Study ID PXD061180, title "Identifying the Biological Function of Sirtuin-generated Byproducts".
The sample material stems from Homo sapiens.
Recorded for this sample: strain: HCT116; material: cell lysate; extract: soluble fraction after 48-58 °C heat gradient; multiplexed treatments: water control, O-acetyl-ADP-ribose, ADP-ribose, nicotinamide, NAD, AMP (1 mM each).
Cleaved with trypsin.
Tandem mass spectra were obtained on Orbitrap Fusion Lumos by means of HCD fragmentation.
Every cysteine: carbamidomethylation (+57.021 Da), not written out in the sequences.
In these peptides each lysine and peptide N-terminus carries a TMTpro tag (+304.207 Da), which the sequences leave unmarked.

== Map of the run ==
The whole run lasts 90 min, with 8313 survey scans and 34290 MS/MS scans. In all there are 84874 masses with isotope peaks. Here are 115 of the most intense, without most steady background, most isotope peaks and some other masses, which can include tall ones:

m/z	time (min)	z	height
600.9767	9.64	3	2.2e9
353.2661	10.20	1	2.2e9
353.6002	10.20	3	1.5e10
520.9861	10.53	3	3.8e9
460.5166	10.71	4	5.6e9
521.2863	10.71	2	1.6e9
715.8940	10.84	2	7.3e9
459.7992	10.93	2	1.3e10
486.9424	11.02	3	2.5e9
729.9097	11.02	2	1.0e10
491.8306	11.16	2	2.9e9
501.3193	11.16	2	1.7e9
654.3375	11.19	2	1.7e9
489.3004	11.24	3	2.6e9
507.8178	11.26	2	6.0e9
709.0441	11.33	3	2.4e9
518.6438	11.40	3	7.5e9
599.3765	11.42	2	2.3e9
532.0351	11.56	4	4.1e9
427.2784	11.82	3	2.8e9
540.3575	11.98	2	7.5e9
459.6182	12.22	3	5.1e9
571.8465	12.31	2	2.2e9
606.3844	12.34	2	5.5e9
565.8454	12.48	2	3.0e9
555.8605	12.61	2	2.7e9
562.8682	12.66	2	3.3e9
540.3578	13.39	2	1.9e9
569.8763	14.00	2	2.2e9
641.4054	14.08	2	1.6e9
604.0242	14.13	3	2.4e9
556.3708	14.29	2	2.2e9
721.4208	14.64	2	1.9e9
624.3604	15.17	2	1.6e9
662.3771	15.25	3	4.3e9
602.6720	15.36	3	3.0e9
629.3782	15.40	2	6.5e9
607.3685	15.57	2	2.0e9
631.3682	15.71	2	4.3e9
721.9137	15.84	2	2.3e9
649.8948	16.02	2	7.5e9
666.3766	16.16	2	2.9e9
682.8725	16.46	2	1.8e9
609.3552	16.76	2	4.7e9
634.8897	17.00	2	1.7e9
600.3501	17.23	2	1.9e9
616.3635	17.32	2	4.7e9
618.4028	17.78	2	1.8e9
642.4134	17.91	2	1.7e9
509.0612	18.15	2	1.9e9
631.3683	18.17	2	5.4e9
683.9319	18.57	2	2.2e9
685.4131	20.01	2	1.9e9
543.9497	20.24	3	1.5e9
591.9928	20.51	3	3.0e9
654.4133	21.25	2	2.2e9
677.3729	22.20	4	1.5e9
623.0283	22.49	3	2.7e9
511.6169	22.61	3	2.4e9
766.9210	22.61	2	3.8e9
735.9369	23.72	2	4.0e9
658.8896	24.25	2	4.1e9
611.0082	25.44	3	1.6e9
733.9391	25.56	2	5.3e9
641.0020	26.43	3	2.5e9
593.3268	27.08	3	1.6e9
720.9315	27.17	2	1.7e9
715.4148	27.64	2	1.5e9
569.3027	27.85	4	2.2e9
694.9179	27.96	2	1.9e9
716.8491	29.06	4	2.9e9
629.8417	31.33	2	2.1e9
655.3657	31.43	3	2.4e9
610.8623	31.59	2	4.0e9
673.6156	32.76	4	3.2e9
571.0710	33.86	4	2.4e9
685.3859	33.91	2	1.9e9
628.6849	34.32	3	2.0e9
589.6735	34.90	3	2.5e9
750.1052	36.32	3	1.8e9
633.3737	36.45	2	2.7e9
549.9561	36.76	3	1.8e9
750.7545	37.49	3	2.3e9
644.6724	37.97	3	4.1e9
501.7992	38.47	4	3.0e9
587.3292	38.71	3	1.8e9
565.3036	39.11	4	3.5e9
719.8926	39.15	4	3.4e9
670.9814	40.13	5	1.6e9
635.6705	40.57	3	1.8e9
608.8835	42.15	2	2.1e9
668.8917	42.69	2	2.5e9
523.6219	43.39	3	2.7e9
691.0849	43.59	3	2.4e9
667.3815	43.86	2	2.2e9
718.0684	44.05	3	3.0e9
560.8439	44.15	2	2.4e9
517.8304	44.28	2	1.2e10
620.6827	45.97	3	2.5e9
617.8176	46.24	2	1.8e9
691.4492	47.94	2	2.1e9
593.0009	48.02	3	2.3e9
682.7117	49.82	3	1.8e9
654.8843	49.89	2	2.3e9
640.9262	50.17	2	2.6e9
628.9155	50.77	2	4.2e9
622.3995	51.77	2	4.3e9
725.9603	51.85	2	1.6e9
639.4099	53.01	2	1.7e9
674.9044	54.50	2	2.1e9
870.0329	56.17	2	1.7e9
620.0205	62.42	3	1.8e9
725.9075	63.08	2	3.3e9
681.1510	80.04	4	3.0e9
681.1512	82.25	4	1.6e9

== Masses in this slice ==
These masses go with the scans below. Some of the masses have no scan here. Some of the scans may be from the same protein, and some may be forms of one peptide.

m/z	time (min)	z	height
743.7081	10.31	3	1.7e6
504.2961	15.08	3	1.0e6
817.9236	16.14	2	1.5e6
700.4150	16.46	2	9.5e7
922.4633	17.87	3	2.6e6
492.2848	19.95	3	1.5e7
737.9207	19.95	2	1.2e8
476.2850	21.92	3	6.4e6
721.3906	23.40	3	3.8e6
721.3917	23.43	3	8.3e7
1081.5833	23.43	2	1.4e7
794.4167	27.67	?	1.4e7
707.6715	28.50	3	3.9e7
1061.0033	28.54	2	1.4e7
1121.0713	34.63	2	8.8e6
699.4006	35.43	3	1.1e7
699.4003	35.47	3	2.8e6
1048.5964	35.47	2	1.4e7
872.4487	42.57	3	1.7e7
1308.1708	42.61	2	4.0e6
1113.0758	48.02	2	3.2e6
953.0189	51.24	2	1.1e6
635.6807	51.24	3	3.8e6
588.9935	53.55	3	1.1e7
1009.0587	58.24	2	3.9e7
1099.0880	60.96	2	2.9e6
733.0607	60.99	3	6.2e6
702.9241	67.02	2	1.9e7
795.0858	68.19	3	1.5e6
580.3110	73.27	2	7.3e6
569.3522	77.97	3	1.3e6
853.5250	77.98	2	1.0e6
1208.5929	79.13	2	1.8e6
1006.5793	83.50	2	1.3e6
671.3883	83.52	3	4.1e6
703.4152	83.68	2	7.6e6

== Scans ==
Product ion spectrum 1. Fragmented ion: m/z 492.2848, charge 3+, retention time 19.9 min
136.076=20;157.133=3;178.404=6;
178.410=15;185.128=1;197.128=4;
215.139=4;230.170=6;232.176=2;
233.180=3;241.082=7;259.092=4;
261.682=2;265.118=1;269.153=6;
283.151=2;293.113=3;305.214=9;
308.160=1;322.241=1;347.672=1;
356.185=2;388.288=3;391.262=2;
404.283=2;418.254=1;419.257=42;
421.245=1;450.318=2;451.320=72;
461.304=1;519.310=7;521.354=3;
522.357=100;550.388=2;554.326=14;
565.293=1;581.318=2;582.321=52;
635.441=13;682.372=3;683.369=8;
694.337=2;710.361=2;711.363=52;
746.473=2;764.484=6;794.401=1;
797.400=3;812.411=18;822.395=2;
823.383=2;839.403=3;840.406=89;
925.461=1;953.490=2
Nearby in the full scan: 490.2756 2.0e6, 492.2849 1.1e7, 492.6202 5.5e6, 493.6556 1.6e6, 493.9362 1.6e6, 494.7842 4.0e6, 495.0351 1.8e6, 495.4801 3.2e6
Peptide call: NYEEIAK - secure, 99%
From: Transmembrane emp24 domain-containing protein 10 (TMED10, P49755)
Peak labels:
ion	m/z
Imm-Y	136.076
IA-CO internal	157.133
IA internal	185.128
EE-H2O internal	241.082
EE internal	259.092
y2 2+	261.682
YE-CO internal	265.118
YE internal	293.113
cleaved tag	305.214
a1	391.262
b1	419.257
y1	451.320
y2	522.357
a2	554.326
b2-NH3	565.293
b2	582.321
y3	635.441
a3	683.369
b3-NH3	694.337
b3	711.363
y4-H2O	746.473
y4	764.484
a4	812.411
b4-H2O	822.395
b4-NH3	823.383
b4	840.406
b5	953.490

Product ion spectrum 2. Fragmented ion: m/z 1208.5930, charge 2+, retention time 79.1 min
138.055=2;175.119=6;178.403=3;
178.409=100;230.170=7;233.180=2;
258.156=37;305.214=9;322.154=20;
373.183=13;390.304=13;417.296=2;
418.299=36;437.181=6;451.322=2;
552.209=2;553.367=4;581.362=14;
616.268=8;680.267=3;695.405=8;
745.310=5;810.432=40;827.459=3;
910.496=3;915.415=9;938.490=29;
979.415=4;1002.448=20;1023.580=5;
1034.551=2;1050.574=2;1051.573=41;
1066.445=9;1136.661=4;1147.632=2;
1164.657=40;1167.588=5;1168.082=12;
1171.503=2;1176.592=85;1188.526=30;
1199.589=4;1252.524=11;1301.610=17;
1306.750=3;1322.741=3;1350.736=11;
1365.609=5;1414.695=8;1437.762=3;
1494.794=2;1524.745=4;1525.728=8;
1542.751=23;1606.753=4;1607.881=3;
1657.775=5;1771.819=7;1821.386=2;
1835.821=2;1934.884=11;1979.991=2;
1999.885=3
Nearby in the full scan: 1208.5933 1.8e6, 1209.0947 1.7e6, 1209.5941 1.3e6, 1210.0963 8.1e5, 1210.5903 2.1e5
Peptide call: LYNDQLIWSGLEQDDM(+15.99)R - secure, 99%
From: Vacuolar fusion protein CCZ1 homolog (CCZ1, P86791)
Peak labels:
ion	m/z
y1	175.119
y2-CH4SO	258.156
cleaved tag	305.214
y2	322.154
y3-CH4SO	373.183
a1	390.304
b1	418.299
y3	437.181
y4	552.209
a2	553.367
b2	581.362
y5-CH4SO	616.268
y5	680.267
b3	695.405
y6-CH4SO	745.310
b4	810.432
a5	910.496
y8-CH4SO	915.415
b5	938.490
y8	979.415
y9-CH4SO	1002.448
a6	1023.580
b6-NH3	1034.551
b6	1051.573
y9	1066.445
a7	1136.661
b7-NH3	1147.632
b7	1164.657
p-CH4SO 2+	1176.592
y10-CH4SO	1188.526
p-H2O 2+	1199.589
y10	1252.524
y11-CH4SO	1301.610
a8	1322.741
b8	1350.736
y11	1365.609
y12-CH4SO	1414.695
b9	1437.762
b10	1494.794
y13-CH4SO	1542.751
y13	1606.753
b11	1607.881
y14-CH4SO	1657.775
y15-CH4SO	1771.819
y15	1835.821
y16-CH4SO	1934.884
b14	1979.991

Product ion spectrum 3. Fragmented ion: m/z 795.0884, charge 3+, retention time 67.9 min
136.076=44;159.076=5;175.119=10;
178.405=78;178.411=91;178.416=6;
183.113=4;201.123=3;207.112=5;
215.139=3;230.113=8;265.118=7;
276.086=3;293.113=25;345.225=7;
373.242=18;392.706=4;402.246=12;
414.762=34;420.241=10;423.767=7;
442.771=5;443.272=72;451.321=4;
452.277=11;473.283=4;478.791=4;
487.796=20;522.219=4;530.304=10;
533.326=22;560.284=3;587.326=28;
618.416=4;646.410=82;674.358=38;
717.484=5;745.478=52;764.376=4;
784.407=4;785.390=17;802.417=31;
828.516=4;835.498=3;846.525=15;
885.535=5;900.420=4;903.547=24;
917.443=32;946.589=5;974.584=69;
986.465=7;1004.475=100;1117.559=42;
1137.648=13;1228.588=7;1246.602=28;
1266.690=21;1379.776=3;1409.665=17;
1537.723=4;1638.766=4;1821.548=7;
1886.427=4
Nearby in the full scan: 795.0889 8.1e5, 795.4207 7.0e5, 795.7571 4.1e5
Peptide call: DLLVTGAYEISDQSGGAGGLR - secure, 99%
From: Transmembrane emp24 domain-containing protein 10 (TMED10, P49755)
Peak labels:
ion	m/z
Imm-Y	136.076
TG internal	159.076
y1	175.119
VT-H2O internal	183.113
VT internal	201.123
TGA internal	230.113
YE-CO internal	265.118
YE internal	293.113
y3	345.225
y9-H2O 2+	392.706
y4	402.246
b1	420.241
y5	473.283
y6	530.304
b2	533.326
y7	587.326
a3	618.416
b3	646.410
y8	674.358
a4	717.484
b4	745.478
y9-H2O	784.407
y9-NH3	785.390
y9	802.417
b5-H2O	828.516
b5	846.525
b6-H2O	885.535
y10-NH3	900.420
b6	903.547
y10	917.443
a7	946.589
b7	974.584
y11-H2O	986.465
y11	1004.475
y12	1117.559
b8	1137.648
y13-H2O	1228.588
y13	1246.602
b9	1266.690
b10	1379.776
y14	1409.665
y16	1537.723
y17	1638.766

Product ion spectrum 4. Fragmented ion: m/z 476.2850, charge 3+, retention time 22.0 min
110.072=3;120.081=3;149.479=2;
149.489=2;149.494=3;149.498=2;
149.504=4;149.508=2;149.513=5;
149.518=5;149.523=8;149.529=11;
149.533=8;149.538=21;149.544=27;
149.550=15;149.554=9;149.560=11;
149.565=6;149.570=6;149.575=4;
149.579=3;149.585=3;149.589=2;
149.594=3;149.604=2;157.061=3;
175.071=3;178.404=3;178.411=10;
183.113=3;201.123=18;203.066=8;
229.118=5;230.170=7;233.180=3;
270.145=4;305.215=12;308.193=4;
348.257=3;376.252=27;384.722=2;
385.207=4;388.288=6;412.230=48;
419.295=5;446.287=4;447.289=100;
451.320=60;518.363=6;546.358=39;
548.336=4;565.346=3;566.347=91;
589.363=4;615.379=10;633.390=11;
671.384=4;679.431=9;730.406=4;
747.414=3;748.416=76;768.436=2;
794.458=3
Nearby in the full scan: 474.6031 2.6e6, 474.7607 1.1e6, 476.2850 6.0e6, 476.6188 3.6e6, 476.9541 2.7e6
Peptide call: AAVSDLDK - secure, 99%
From: Zinc finger FYVE domain-containing protein 16 (ZFYVE16, Q7Z3T8)
Peak labels:
ion	m/z
SD-CO internal	175.071
DL-CO internal	201.123
SD internal	203.066
DL internal	229.118
cleaved tag	305.215
a1	348.257
b1	376.252
a2	419.295
b2	447.289
y1	451.320
a3	518.363
b3	546.358
y2-H2O	548.336
y2	566.347
b4-H2O	615.379
b4	633.390
y3	679.431
b5-H2O	730.406
b5	748.416
y4	794.458

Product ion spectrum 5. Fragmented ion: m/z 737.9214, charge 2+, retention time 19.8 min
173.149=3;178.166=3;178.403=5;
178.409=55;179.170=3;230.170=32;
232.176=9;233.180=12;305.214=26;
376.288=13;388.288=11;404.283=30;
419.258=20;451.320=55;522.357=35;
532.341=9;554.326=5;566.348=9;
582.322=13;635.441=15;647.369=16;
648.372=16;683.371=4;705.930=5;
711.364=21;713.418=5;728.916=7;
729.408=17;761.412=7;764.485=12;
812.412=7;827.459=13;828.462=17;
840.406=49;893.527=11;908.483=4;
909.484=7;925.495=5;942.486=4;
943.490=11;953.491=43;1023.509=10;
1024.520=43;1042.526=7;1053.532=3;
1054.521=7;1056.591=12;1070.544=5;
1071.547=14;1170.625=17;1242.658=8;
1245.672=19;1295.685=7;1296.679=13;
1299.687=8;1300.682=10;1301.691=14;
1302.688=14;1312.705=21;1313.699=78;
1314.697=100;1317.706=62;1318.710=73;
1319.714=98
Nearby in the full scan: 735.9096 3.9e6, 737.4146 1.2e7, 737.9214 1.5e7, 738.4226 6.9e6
The same neutral mass as scan 1, in a different charge state and at about the same time. The peaks in common include that scan's b2, b3, b4, b5, y1, y2, y3 and y4.
Peptide call: NYEEIAK - secure, 99%
From: Transmembrane emp24 domain-containing protein 10 (TMED10, P49755)
Peak labels:
ion	m/z
cleaved tag	305.214
b1	419.258
y1	451.320
y2	522.357
a2	554.326
b2	582.322
y3	635.441
a3	683.371
b3	711.364
p-H2O 2+	728.916
p-NH3 2+	729.408
y4	764.485
a4	812.412
b4	840.406
y5	893.527
a5	925.495
b5	953.491
b6	1024.520
y6	1056.591

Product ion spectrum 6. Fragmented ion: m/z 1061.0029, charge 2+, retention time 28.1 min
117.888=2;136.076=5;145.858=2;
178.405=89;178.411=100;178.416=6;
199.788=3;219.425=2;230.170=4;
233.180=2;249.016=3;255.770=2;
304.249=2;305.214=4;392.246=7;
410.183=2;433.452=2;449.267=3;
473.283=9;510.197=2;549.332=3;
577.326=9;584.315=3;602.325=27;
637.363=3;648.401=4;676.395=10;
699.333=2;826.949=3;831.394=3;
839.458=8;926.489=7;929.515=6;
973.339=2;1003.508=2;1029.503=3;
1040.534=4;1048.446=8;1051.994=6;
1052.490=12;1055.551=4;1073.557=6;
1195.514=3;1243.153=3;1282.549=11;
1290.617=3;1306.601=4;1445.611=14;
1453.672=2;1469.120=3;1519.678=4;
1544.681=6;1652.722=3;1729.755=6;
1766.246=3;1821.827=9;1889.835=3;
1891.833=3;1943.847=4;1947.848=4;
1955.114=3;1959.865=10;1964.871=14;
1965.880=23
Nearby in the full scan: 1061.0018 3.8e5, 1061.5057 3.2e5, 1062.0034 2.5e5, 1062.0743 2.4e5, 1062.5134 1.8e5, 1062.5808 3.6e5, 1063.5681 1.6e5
Peptide call: SGQVYSFGCNDEGALGR - secure, 99%
From: Regulator of chromosome condensation (RCC1, P18754)
Peak labels:
ion	m/z
Imm-Y	136.076
cleaved tag	305.214
b1	392.246
b2	449.267
y5	473.283
a3	549.332
b3	577.326
y6-H2O	584.315
y6	602.325
a4	648.401
b4	676.395
y8	831.394
b5	839.458
b6	926.489
y10	1048.446
p-H2O 2+	1051.994
p-NH3 2+	1052.490
b7-H2O	1055.551
b7	1073.557
y11	1195.514
y12	1282.549
b9	1290.617
y13	1445.611
b11	1519.678
y14	1544.681
y16	1729.755

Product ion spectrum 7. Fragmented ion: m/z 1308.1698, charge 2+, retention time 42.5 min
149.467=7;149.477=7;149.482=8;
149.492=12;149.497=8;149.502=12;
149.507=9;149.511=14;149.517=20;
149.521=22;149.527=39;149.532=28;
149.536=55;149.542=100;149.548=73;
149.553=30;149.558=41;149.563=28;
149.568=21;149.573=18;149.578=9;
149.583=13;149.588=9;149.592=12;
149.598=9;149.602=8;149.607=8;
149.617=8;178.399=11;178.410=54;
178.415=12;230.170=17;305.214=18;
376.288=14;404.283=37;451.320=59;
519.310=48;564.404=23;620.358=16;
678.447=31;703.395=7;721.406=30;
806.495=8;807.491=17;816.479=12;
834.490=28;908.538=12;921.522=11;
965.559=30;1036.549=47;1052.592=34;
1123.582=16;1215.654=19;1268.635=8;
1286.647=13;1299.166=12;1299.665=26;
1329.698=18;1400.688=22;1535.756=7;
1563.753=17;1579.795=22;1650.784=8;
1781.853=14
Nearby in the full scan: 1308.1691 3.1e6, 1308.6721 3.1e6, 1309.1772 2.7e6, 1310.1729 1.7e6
Peptide call: VDTTLSDSYNYSGTENLK - secure, 99%
From: Zinc finger FYVE domain-containing protein 16 (ZFYVE16, Q7Z3T8)
Peak labels:
ion	m/z
cleaved tag	305.214
a1	376.288
b1	404.283
y1	451.320
b2	519.310
y2	564.404
b3	620.358
y3	678.447
b4-H2O	703.395
b4	721.406
a5	806.495
y4	807.491
b5-H2O	816.479
b5	834.490
y5	908.538
b6	921.522
y6	965.559
b7	1036.549
y7	1052.592
b8	1123.582
y8	1215.654
b9-H2O	1268.635
b9	1286.647
p-H2O 2+	1299.166
p-NH3 2+	1299.665
y9	1329.698
b10	1400.688
a11	1535.756
b11	1563.753
y11	1579.795
b12	1650.784
y13	1781.853

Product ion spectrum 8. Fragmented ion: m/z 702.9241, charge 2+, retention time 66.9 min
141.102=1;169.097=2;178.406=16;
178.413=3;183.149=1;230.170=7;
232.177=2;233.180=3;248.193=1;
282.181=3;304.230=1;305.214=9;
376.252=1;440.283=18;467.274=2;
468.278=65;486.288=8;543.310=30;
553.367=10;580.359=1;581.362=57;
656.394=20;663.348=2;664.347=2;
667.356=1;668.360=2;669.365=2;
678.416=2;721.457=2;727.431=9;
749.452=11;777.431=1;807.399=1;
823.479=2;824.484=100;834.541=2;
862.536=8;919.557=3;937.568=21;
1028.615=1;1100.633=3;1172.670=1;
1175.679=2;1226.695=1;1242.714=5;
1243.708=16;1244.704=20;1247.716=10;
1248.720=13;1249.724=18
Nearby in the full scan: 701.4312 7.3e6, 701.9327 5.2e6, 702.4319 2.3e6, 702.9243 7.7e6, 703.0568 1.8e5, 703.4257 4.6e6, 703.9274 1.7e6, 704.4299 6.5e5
Peptide call: no reliable match

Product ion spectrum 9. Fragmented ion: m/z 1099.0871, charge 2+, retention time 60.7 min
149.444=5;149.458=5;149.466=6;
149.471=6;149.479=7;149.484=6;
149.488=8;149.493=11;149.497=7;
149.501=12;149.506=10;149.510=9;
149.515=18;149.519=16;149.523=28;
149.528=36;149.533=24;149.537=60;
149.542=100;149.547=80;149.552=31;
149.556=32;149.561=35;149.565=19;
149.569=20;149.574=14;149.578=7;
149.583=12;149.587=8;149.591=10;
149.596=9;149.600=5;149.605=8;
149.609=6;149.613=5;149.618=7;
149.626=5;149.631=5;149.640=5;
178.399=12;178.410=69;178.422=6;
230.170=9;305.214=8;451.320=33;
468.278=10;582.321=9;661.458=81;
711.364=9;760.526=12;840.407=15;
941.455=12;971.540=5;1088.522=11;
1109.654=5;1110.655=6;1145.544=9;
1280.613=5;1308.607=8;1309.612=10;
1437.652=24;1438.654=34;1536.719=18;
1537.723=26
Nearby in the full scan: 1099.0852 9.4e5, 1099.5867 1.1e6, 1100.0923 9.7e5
Peptide call: YNEETFGYEVPIK - secure, 99%
From: Malectin (MLEC, Q14165)
Peak labels:
ion	m/z
cleaved tag	305.214
y1	451.320
b1	468.278
b2	582.321
y3	661.458
b3	711.364
y4	760.526
b4	840.407
b5	941.455
b6	1088.522
y7	1109.654
y7 isotope	1110.655
b7	1145.544
a8	1280.613
b8	1308.607
b8 isotope	1309.612
b9	1437.652
b9 isotope	1438.654
b10	1536.719
b10 isotope	1537.723

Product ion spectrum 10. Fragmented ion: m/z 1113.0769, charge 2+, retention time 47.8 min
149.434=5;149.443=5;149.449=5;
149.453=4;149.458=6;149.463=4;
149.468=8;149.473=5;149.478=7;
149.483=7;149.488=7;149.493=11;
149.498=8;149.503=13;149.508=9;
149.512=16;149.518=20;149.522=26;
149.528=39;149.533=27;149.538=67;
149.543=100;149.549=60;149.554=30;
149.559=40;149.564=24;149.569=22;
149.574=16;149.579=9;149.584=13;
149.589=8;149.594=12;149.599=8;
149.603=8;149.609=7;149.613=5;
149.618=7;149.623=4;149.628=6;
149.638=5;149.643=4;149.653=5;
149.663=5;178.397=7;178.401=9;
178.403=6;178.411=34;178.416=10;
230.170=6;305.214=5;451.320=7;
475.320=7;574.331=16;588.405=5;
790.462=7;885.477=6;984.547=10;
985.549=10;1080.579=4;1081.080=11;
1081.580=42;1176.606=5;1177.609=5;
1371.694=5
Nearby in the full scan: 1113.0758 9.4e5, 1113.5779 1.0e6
Peptide call: AMQEQLENYDFTK - uncertain, 60% / GLLSDSM(+15.99)TDVPVDTGVAAR isolated at M+1 - outside chance, 15%
The evidence is split between these peptides.
From: EH domain-containing protein 4 (EHD4, Q9H223), if the peptide is right
Peak labels under the best match:
ion	m/z
cleaved tag	305.214
y1	451.320

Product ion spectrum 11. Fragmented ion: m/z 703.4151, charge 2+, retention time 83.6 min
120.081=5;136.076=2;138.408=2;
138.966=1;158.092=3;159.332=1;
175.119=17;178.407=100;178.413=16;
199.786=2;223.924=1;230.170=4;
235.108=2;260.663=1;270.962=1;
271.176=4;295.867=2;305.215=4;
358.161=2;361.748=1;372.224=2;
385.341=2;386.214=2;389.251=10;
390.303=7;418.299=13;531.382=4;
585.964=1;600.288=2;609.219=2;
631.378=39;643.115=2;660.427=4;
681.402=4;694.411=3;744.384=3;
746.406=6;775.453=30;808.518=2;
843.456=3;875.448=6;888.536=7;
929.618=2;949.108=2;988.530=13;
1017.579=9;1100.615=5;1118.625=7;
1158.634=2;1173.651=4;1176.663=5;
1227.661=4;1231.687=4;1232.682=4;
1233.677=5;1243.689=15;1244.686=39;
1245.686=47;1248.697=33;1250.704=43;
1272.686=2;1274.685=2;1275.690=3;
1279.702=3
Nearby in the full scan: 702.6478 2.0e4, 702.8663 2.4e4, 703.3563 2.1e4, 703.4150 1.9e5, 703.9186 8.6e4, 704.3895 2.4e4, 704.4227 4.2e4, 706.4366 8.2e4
Peptide call: ILEDLETLR - secure, 99%
From: Coatomer subunit delta (ARCN1, P48444)
Peak labels:
ion	m/z
y1-NH3	158.092
y1	175.119
y2-NH3	271.176
cleaved tag	305.215
LED internal	358.161
y3-NH3	372.224
y3	389.251
a1	390.303
b1	418.299
b2	531.382
y5	631.378
b3	660.427
p-H2O 2+	694.411
y6	746.406
b4	775.453
y7	875.448
b5	888.536
y8	988.530
b6	1017.579
b7-H2O	1100.615
b7	1118.625

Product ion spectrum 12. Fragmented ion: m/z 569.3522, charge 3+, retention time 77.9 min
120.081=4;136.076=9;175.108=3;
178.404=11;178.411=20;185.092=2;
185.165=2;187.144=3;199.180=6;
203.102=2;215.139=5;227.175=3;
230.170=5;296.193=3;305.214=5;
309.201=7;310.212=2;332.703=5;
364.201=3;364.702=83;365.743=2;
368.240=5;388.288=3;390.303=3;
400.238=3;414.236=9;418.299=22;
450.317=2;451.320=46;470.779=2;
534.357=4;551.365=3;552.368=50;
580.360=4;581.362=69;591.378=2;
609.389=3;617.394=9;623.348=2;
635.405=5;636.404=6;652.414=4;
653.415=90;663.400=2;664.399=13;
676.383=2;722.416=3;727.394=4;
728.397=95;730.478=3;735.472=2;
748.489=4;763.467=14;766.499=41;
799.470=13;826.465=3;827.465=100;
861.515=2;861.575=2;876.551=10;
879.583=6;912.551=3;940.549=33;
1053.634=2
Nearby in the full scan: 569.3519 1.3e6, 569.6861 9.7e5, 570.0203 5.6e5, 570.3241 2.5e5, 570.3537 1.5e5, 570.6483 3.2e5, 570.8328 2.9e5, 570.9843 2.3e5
Peptide call: LYM(+15.99)VLITTK - secure, 99%
From: Coatomer subunit delta (ARCN1, P48444)
Peak labels:
ion	m/z
Imm-Y	136.076
TT-CO internal	175.108
TT-H2O internal	185.092
IT-CO internal	187.144
LI-CO internal	199.180
TT internal	203.102
IT internal	215.139
LI internal	227.175
cleaved tag	305.214
a1	390.303
b1	418.299
y1	451.320
y2-H2O	534.357
y2	552.368
b2	581.362
y3-H2O	635.405
y3	653.415
b3-CH4SO	664.399
b3	728.397
y4-H2O	748.489
b4-CH4SO	763.467
y4	766.499
a4	799.470
b4	827.465
y5-H2O	861.575
b5-CH4SO	876.551
y5	879.583
a5	912.551
b5	940.549
b6	1053.634

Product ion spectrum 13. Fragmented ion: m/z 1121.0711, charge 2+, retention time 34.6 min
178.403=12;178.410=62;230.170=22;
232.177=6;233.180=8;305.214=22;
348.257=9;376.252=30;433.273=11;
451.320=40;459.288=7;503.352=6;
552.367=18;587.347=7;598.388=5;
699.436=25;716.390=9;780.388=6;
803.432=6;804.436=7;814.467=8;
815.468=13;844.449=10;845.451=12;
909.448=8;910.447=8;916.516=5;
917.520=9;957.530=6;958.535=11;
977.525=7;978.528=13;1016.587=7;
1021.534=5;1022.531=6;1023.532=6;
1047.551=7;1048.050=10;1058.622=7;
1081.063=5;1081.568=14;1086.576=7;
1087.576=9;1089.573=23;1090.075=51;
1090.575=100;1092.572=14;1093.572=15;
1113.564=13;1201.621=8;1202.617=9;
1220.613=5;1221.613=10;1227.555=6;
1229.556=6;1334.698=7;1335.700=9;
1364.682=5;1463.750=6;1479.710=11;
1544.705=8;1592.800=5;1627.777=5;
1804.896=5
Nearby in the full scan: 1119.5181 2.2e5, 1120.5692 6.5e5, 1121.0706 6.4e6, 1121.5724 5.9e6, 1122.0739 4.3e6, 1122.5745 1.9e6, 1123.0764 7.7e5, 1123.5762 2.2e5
Peptide call: AM(+15.99)QEQLENYDFTK - secure, 99%
From: EH domain-containing protein 4 (EHD4, Q9H223)
Peak labels:
ion	m/z
cleaved tag	305.214
a1	348.257
b1	376.252
y1	451.320
b2-CH4SO	459.288
y2	552.367
b3-CH4SO	587.347
y3	699.436
b4-CH4SO	716.390
b4	780.388
y4	814.467
b5-CH4SO	844.449
b6-CH4SO	957.530
y5	977.525
b6	1021.534
b6 isotope	1022.531
b6 2nd isotope	1023.532
b7-CH4SO	1086.576
y7	1220.613

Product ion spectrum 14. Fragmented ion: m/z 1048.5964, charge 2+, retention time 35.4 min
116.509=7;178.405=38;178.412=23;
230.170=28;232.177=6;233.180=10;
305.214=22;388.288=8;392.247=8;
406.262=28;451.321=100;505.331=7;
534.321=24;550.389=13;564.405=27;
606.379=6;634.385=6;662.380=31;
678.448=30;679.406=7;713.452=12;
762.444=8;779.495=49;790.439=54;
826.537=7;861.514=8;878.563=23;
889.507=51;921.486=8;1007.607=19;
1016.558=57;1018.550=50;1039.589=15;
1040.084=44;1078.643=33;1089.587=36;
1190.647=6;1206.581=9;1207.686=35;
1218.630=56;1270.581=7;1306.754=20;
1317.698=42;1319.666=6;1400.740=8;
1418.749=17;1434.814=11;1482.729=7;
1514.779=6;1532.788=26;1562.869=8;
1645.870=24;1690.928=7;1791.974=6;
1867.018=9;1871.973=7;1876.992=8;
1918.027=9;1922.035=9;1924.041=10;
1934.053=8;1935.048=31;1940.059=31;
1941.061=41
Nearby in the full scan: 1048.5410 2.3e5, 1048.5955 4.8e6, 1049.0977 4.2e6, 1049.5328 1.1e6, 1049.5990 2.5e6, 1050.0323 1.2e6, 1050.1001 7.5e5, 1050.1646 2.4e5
Peptide call: TQQQVEAEVTNIK - secure, 99%
From: COP9 signalosome complex subunit 7b (COPS7B, Q9H9Q2)
Peak labels:
ion	m/z
cleaved tag	305.214
b1	406.262
y1	451.321
b2	534.321
y2	564.405
a3	634.385
b3	662.380
y3	678.448
a4	762.444
y4	779.495
b4	790.439
a5	861.514
y5	878.563
b5	889.507
y6	1007.607
b6	1018.550
p-H2O 2+	1039.589
p-NH3 2+	1040.084
y7	1078.643
b7	1089.587
y8	1207.686
b8	1218.630
y9	1306.754
b9	1317.698
b10-H2O	1400.740
b10	1418.749
y10	1434.814
b11-H2O	1514.779
b11	1532.788
y11	1562.869
b12	1645.870
y12	1690.928
Probably mixed in: SITGEEM(+15.99)SDIYVK, 2+, precursor 1048.56. Ions: b2 505.331, y2 550.389, b3 606.379, y3 713.452, y4 826.537, b6 921.486, b9 1270.581

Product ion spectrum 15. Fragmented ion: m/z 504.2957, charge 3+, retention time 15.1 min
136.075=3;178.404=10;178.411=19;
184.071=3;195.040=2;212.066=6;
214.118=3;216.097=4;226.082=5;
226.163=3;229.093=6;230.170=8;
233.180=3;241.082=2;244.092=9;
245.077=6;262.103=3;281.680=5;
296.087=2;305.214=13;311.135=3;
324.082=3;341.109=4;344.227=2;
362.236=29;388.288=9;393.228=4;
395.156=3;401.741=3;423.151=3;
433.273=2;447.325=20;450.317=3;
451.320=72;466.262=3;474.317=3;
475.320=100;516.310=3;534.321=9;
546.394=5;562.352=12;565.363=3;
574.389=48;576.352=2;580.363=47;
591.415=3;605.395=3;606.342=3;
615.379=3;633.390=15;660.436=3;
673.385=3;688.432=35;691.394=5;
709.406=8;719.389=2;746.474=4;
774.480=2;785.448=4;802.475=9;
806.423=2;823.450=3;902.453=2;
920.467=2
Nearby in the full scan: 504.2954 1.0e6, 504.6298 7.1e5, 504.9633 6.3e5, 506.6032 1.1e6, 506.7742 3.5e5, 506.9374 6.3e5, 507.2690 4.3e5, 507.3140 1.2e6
Peptide call: GIVNNEEK - secure, 99%
From: Discoidin, CUB and LCCL domain-containing protein 1 (DCBLD1, Q8N8Z6)
Peak labels:
ion	m/z
VN internal	214.118
NE-CO internal	216.097
NE-H2O internal	226.082
y1 2+	226.163
NN internal	229.093
NE internal	244.092
y2-H2O 2+	281.680
cleaved tag	305.214
b1	362.236
a2	447.325
y1	451.320
b2	475.320
a3	546.394
y2-H2O	562.352
b3	574.389
y2	580.363
a4	660.436
b4	688.432
y3-H2O	691.394
y3	709.406
a5	774.480
b5-NH3	785.448
b5	802.475
y4-NH3	806.423
y4	823.450
y5-NH3	920.467

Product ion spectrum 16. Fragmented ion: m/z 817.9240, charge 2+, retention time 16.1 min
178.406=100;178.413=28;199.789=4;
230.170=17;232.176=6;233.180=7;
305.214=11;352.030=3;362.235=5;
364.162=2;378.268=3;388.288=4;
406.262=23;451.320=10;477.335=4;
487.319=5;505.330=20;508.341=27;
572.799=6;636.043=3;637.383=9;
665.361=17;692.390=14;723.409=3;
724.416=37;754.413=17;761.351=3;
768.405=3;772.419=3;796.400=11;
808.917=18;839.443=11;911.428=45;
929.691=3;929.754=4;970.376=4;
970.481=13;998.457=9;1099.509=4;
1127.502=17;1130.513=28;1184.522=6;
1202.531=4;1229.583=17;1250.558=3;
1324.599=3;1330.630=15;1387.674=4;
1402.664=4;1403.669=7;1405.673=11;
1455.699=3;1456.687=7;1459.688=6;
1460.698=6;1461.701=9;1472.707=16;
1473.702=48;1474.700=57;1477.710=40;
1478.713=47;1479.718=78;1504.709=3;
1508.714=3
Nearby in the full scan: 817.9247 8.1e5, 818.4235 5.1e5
Peptide call: TVCMDSEGK - secure, 99%
From: Regulator of chromosome condensation (RCC1, P18754)
Peak labels:
ion	m/z
cleaved tag	305.214
a1	378.268
b1	406.262
y1	451.320
a2	477.335
b2-H2O	487.319
b2	505.330
y2	508.341
y3	637.383
b3	665.361
y4	724.416
a4	768.405
b4	796.400
p-H2O 2+	808.917
y5	839.443
b5	911.428
y6	970.481
b6	998.457
a7	1099.509
b7	1127.502
y7	1130.513
b8	1184.522
y8	1229.583

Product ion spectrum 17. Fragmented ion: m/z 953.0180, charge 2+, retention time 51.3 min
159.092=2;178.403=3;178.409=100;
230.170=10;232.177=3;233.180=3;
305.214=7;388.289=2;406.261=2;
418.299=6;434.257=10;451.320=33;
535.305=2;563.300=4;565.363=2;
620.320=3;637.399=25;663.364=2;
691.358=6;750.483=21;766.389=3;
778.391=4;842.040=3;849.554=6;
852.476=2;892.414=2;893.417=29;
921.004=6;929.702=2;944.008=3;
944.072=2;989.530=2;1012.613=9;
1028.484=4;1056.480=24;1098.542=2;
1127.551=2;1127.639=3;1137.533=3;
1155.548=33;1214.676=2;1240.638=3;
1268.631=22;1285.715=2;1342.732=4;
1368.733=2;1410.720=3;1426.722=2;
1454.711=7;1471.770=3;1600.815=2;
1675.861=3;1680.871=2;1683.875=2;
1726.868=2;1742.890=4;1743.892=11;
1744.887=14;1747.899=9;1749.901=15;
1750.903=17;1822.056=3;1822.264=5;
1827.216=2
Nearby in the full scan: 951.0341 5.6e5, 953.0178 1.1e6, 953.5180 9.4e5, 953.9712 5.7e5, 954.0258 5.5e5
Peptide call: EEGASDYVLWK - secure, 99%
From: Protein GPR108 (GPR108, Q9NPR9)
Peak labels:
ion	m/z
Imm-W	159.092
cleaved tag	305.214
a1	406.261
b1	434.257
y1	451.320
a2	535.305
b2	563.300
b3	620.320
y2	637.399
a4	663.364
b4	691.358
y3	750.483
b5	778.391
y4	849.554
b6	893.417
p-H2O 2+	944.008
y5	1012.613
a7	1028.484
b7	1056.480
a8	1127.551
y6	1127.639
b8-H2O	1137.533
b8	1155.548
y7	1214.676
a9	1240.638
b9	1268.631
y8	1285.715
y9	1342.732
a10	1426.722
b10	1454.711
y10	1471.770

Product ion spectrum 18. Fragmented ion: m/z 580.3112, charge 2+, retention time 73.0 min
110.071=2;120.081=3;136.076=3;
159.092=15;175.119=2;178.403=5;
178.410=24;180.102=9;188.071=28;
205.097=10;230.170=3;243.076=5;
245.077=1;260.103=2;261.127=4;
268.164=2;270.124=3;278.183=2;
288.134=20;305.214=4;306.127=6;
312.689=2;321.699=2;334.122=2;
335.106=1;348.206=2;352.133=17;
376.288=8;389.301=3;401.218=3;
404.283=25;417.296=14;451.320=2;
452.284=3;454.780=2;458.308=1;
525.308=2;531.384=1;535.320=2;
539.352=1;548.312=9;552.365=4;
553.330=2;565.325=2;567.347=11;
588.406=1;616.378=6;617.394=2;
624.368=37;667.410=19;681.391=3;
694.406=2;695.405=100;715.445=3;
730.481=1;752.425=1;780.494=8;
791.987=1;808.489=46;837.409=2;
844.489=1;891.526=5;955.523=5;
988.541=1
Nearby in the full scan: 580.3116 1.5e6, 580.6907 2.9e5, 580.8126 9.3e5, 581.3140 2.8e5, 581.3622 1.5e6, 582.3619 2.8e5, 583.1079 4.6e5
Peptide call: VYGALM(+15.99)W - secure, 99%
From: EH domain-containing protein 4 (EHD4, Q9H223) (or a close relative)
Peak labels:
ion	m/z
Imm-Y	136.076
Imm-W	159.092
y1	205.097
LM(+15.99) internal	261.127
y2-CH4SO	288.134
cleaved tag	305.214
y2-H2O	334.122
y2	352.133
a1	376.288
y3-CH4SO	401.218
b1	404.283
a2	539.352
p-CH4SO 2+	548.312
b2	567.347
b3	624.368
a4	667.410
b4	695.405
a5	780.494
b5	808.489
b6-CH4SO	891.526
b6	955.523

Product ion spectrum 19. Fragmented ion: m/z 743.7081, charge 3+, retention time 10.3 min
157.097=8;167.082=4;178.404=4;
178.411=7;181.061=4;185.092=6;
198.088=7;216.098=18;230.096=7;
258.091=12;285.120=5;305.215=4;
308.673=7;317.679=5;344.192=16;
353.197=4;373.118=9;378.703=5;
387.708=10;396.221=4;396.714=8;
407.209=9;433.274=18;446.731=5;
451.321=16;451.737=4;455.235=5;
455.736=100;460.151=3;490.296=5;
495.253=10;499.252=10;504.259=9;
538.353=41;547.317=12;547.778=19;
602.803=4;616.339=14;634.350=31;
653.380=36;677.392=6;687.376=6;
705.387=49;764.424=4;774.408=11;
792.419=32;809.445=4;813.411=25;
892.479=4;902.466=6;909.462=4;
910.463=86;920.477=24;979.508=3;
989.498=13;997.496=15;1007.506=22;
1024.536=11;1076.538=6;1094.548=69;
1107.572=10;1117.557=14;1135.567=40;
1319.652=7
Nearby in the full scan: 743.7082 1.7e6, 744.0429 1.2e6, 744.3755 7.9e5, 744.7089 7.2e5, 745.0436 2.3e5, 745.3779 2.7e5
Peptide call: QGGSASQSQPSPCDSK - secure, 99%
From: B-cell CLL/lymphoma 9 protein (BCL9, O00512)
Peak labels:
ion	m/z
PS-CO internal	157.097
PS-H2O internal	167.082
PS internal	185.092
SQ-H2O internal	198.088
SQ internal	216.098
PC-CO internal	230.096
PC internal	258.091
cleaved tag	305.215
PCD internal	373.118
y4 2+	407.209
b1	433.274
y5-H2O 2+	446.731
y1	451.321
y5 2+	455.736
SPCD internal	460.151
b2	490.296
y6 2+	499.252
y2	538.353
b3	547.317
y7 2+	547.778
y8-H2O 2+	602.803
b4-H2O	616.339
b4	634.350
y3	653.380
a5	677.392
b5-H2O	687.376
b5	705.387
a6	764.424
b6-H2O	774.408
b6	792.419
y4	813.411
a7	892.479
b7-H2O	902.466
y5	910.463
b7	920.477
b8-H2O	989.498
y6	997.496
b8	1007.506
y7-H2O	1076.538
y7	1094.548
a9	1107.572
b9-H2O	1117.557
b9	1135.567
b11	1319.652

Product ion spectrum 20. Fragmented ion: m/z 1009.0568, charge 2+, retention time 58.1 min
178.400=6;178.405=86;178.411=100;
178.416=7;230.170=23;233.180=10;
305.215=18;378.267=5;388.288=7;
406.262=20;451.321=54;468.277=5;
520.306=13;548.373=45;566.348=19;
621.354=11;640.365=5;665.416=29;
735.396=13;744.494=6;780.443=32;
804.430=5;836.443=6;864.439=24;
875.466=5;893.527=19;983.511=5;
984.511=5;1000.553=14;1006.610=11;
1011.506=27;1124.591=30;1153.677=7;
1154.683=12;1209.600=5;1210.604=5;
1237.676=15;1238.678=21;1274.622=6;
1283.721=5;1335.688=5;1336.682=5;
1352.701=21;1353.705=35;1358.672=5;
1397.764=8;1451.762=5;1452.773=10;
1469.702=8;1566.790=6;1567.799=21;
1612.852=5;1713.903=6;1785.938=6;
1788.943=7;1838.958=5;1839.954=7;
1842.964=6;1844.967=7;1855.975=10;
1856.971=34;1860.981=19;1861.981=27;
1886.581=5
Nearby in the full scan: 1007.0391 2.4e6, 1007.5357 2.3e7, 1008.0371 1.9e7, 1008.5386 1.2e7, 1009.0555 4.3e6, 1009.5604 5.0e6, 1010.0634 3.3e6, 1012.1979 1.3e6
Peptide call: TNTNEFLIDVDK - secure, 99%
From: Tissue factor (F3, P13726)
Peak labels:
ion	m/z
cleaved tag	305.215
a1	378.267
b1	406.262
y1	451.321
b2	520.306
y2	566.348
b3	621.354
y3	665.416
b4	735.396
y4	780.443
a5	836.443
b5	864.439
y5	893.527
a6	983.511
a6 isotope	984.511
p-NH3 2+	1000.553
y6	1006.610
b6	1011.506
b7	1124.591
y7	1153.677
b8	1237.676
b8 isotope	1238.678
b9	1352.701
b10	1451.762
b11	1566.790

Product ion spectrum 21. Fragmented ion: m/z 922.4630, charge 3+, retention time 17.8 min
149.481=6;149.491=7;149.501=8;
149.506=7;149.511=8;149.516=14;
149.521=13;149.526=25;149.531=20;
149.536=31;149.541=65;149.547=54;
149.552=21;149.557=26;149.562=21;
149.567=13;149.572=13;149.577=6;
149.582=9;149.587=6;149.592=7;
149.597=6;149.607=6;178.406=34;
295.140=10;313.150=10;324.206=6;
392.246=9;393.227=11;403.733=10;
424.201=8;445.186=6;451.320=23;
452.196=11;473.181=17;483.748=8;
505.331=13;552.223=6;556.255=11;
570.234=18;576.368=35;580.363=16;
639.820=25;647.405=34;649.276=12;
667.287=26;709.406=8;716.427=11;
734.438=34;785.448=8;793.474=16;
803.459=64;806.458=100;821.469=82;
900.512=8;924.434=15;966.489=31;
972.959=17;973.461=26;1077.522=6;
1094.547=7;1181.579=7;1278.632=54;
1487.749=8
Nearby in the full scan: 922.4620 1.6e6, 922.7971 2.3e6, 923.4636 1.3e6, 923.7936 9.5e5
Peptide call: SLAASSPPPCSQPSQCPEEK - secure, 99%
From: tRNA-splicing endonuclease subunit Sen54 (TSEN54, Q7Z6J9)
Peak labels:
ion	m/z
SQP-H2O internal	295.140
SQP internal	313.150
b1	392.246
y4 2+	403.733
y1	451.320
PPPC internal	452.196
PCSQ internal	473.181
y5 2+	483.748
b2	505.331
PPCSQ internal	570.234
b3	576.368
y2	580.363
y8 2+	639.820
b4	647.405
PPPCSQ internal	667.287
y3	709.406
b5-H2O	716.427
b5	734.438
a6	793.474
b6-H2O	803.459
y4	806.458
b6	821.469
b7-H2O	900.512
y13 2+	924.434
y5	966.489
y14 2+	972.959
y14 2+ isotope	973.461
y6-NH3	1077.522
y6	1094.547
y7	1181.579
y8	1278.632
b12	1487.749

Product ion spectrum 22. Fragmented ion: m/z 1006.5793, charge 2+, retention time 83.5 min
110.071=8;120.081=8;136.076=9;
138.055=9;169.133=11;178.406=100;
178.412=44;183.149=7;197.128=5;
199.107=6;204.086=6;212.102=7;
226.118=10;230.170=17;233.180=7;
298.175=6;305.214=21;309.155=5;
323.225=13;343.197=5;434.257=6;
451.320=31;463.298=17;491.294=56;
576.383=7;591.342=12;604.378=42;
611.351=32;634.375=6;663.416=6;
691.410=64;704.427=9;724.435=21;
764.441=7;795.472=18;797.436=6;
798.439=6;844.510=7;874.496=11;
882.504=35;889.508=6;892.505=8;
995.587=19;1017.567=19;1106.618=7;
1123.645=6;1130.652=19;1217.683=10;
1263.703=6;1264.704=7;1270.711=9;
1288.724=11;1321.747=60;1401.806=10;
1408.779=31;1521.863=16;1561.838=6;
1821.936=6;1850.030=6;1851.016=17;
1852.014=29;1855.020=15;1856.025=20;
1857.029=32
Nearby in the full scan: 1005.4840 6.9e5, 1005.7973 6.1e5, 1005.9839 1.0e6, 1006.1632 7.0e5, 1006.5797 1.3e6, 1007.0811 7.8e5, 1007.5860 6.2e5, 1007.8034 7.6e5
Peptide call: WLSPTQLSALCK - secure, 99%
From: E3 ubiquitin-protein ligase RNF14 (RNF14, Q9UBS8)
Peak labels:
ion	m/z
PT internal	199.107
LSP internal	298.175
cleaved tag	305.214
TQL internal	343.197
y1	451.320
a1	463.298
b1	491.294
a2	576.383
b2	604.378
y2	611.351
a3	663.416
b3	691.410
y3	724.435
y4	795.472
y5	882.504
b5	889.508
y6	995.587
b6	1017.567
y7-NH3	1106.618
y7	1123.645
b7	1130.652
b8	1217.683
b9-H2O	1270.711
b9	1288.724
y9	1321.747
b10	1401.806
y10	1408.779
y11	1521.863
b11	1561.838

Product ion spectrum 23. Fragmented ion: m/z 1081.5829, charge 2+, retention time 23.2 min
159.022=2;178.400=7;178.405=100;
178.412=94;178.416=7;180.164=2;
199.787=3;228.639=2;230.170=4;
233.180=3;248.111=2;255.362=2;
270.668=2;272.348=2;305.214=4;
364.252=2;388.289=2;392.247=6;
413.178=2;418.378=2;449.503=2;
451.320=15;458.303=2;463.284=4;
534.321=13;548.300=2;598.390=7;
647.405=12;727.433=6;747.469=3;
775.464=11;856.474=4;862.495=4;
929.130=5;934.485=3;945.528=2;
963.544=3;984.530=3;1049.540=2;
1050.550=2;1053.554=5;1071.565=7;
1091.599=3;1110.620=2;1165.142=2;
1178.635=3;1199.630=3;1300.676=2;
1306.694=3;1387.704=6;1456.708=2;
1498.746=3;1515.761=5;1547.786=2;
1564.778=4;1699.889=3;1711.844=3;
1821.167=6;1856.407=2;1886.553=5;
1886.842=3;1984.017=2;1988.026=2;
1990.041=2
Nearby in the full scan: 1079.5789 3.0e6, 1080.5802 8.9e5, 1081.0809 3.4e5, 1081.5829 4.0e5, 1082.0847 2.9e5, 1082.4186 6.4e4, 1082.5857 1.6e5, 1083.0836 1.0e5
Peptide call: SAALQSTQSQEEFK - secure, 99%
From: Axin interactor, dorsalization-associated protein (AIDA, Q96BJ3)
Peak labels:
ion	m/z
cleaved tag	305.214
a1	364.252
b1	392.247
y1	451.320
b2	463.284
b3	534.321
y2	598.390
b4	647.405
y3	727.433
a5	747.469
b5	775.464
y4	856.474
b6	862.495
b7-H2O	945.528
b7	963.544
y5	984.530
y6-H2O	1053.554
y6	1071.565
b8	1091.599
b9	1178.635
y7	1199.630
y8	1300.676
b10	1306.694
y9	1387.704
y10-NH3	1498.746
y10	1515.761
b12	1564.778
y12	1699.889
b13	1711.844

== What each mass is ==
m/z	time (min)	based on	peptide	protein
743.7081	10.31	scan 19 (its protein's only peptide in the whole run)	QGGSASQSQPSPCDSK	BCL9 (rests on one peptide)
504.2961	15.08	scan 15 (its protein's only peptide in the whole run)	GIVNNEEK	DCBLD1 (rests on one peptide)
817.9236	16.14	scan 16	TVCMDSEGK	RCC1
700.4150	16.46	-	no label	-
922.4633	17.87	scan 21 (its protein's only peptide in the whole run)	SLAASSPPPCSQPSQCPEEK	TSEN54 (rests on one peptide)
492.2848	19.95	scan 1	NYEEIAK	TMED10
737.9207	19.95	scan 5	NYEEIAK	TMED10
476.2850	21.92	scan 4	AAVSDLDK	ZFYVE16
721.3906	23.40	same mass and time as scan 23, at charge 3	SAALQSTQSQEEFK	AIDA
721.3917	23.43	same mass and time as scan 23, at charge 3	SAALQSTQSQEEFK	AIDA
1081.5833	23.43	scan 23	SAALQSTQSQEEFK	AIDA
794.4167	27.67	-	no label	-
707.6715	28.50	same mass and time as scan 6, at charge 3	SGQVYSFGCNDEGALGR	RCC1
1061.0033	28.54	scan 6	SGQVYSFGCNDEGALGR	RCC1
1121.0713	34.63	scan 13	AM(+15.99)QEQLENYDFTK	EHD4
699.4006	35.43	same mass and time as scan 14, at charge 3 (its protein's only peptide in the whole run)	TQQQVEAEVTNIK	COPS7B (rests on one peptide)
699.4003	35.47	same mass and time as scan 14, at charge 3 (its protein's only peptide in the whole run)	TQQQVEAEVTNIK	COPS7B (rests on one peptide)
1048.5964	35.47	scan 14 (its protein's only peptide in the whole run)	TQQQVEAEVTNIK	COPS7B (rests on one peptide)
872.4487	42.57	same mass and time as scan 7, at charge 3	VDTTLSDSYNYSGTENLK	ZFYVE16
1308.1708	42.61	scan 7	VDTTLSDSYNYSGTENLK	ZFYVE16
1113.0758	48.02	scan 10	AMQEQLENYDFTK (uncertain)	EHD4, if the peptide is right
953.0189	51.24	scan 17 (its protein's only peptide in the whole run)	EEGASDYVLWK	GPR108 (rests on one peptide)
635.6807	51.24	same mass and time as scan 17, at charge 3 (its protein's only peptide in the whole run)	EEGASDYVLWK	GPR108 (rests on one peptide)
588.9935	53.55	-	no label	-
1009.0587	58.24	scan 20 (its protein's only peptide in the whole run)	TNTNEFLIDVDK	F3 (rests on one peptide)
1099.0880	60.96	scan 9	YNEETFGYEVPIK	MLEC
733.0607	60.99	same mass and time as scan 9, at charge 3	YNEETFGYEVPIK	MLEC
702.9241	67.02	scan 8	no label	-
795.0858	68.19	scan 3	DLLVTGAYEISDQSGGAGGLR	TMED10
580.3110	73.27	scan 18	VYGALM(+15.99)W	EHD4 (or a close relative)
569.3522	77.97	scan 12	LYM(+15.99)VLITTK	ARCN1
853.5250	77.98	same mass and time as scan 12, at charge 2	LYM(+15.99)VLITTK	ARCN1
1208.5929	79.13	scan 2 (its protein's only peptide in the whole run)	LYNDQLIWSGLEQDDM(+15.99)R	CCZ1 (rests on one peptide)
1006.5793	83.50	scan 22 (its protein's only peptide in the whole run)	WLSPTQLSALCK	RNF14 (rests on one peptide)
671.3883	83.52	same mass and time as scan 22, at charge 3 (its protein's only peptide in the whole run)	WLSPTQLSALCK	RNF14 (rests on one peptide)
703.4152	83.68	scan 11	ILEDLETLR	ARCN1

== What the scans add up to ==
- Scans 1, 3 and 5: 2 peptides of Transmembrane emp24 domain-containing protein 10 (TMED10, P49755). These scans cover residues 51-71 and 134-140 of its 219 residues.
- Scans 4 and 7: 2 peptides of Zinc finger FYVE domain-containing protein 16 (ZFYVE16, Q7Z3T8). These scans cover residues 7-14 and 211-228 of its 1539 residues.
- Scans 6 and 16: 2 peptides of Regulator of chromosome condensation (RCC1, P18754). These scans cover residues 85-101 and 306-314 of its 421 residues.
- Scans 11 and 12: 2 peptides of Coatomer subunit delta (ARCN1, P48444). These scans cover residues 64-72 and 76-84 of its 511 residues.
- Scans 13 and 18: 2 peptides of EH domain-containing protein 4 (EHD4, Q9H223). These scans cover residues 235-241 and 361-373 of its 541 residues. 1 of the peptides could also come from a close relative. Scan 10 may belong here too.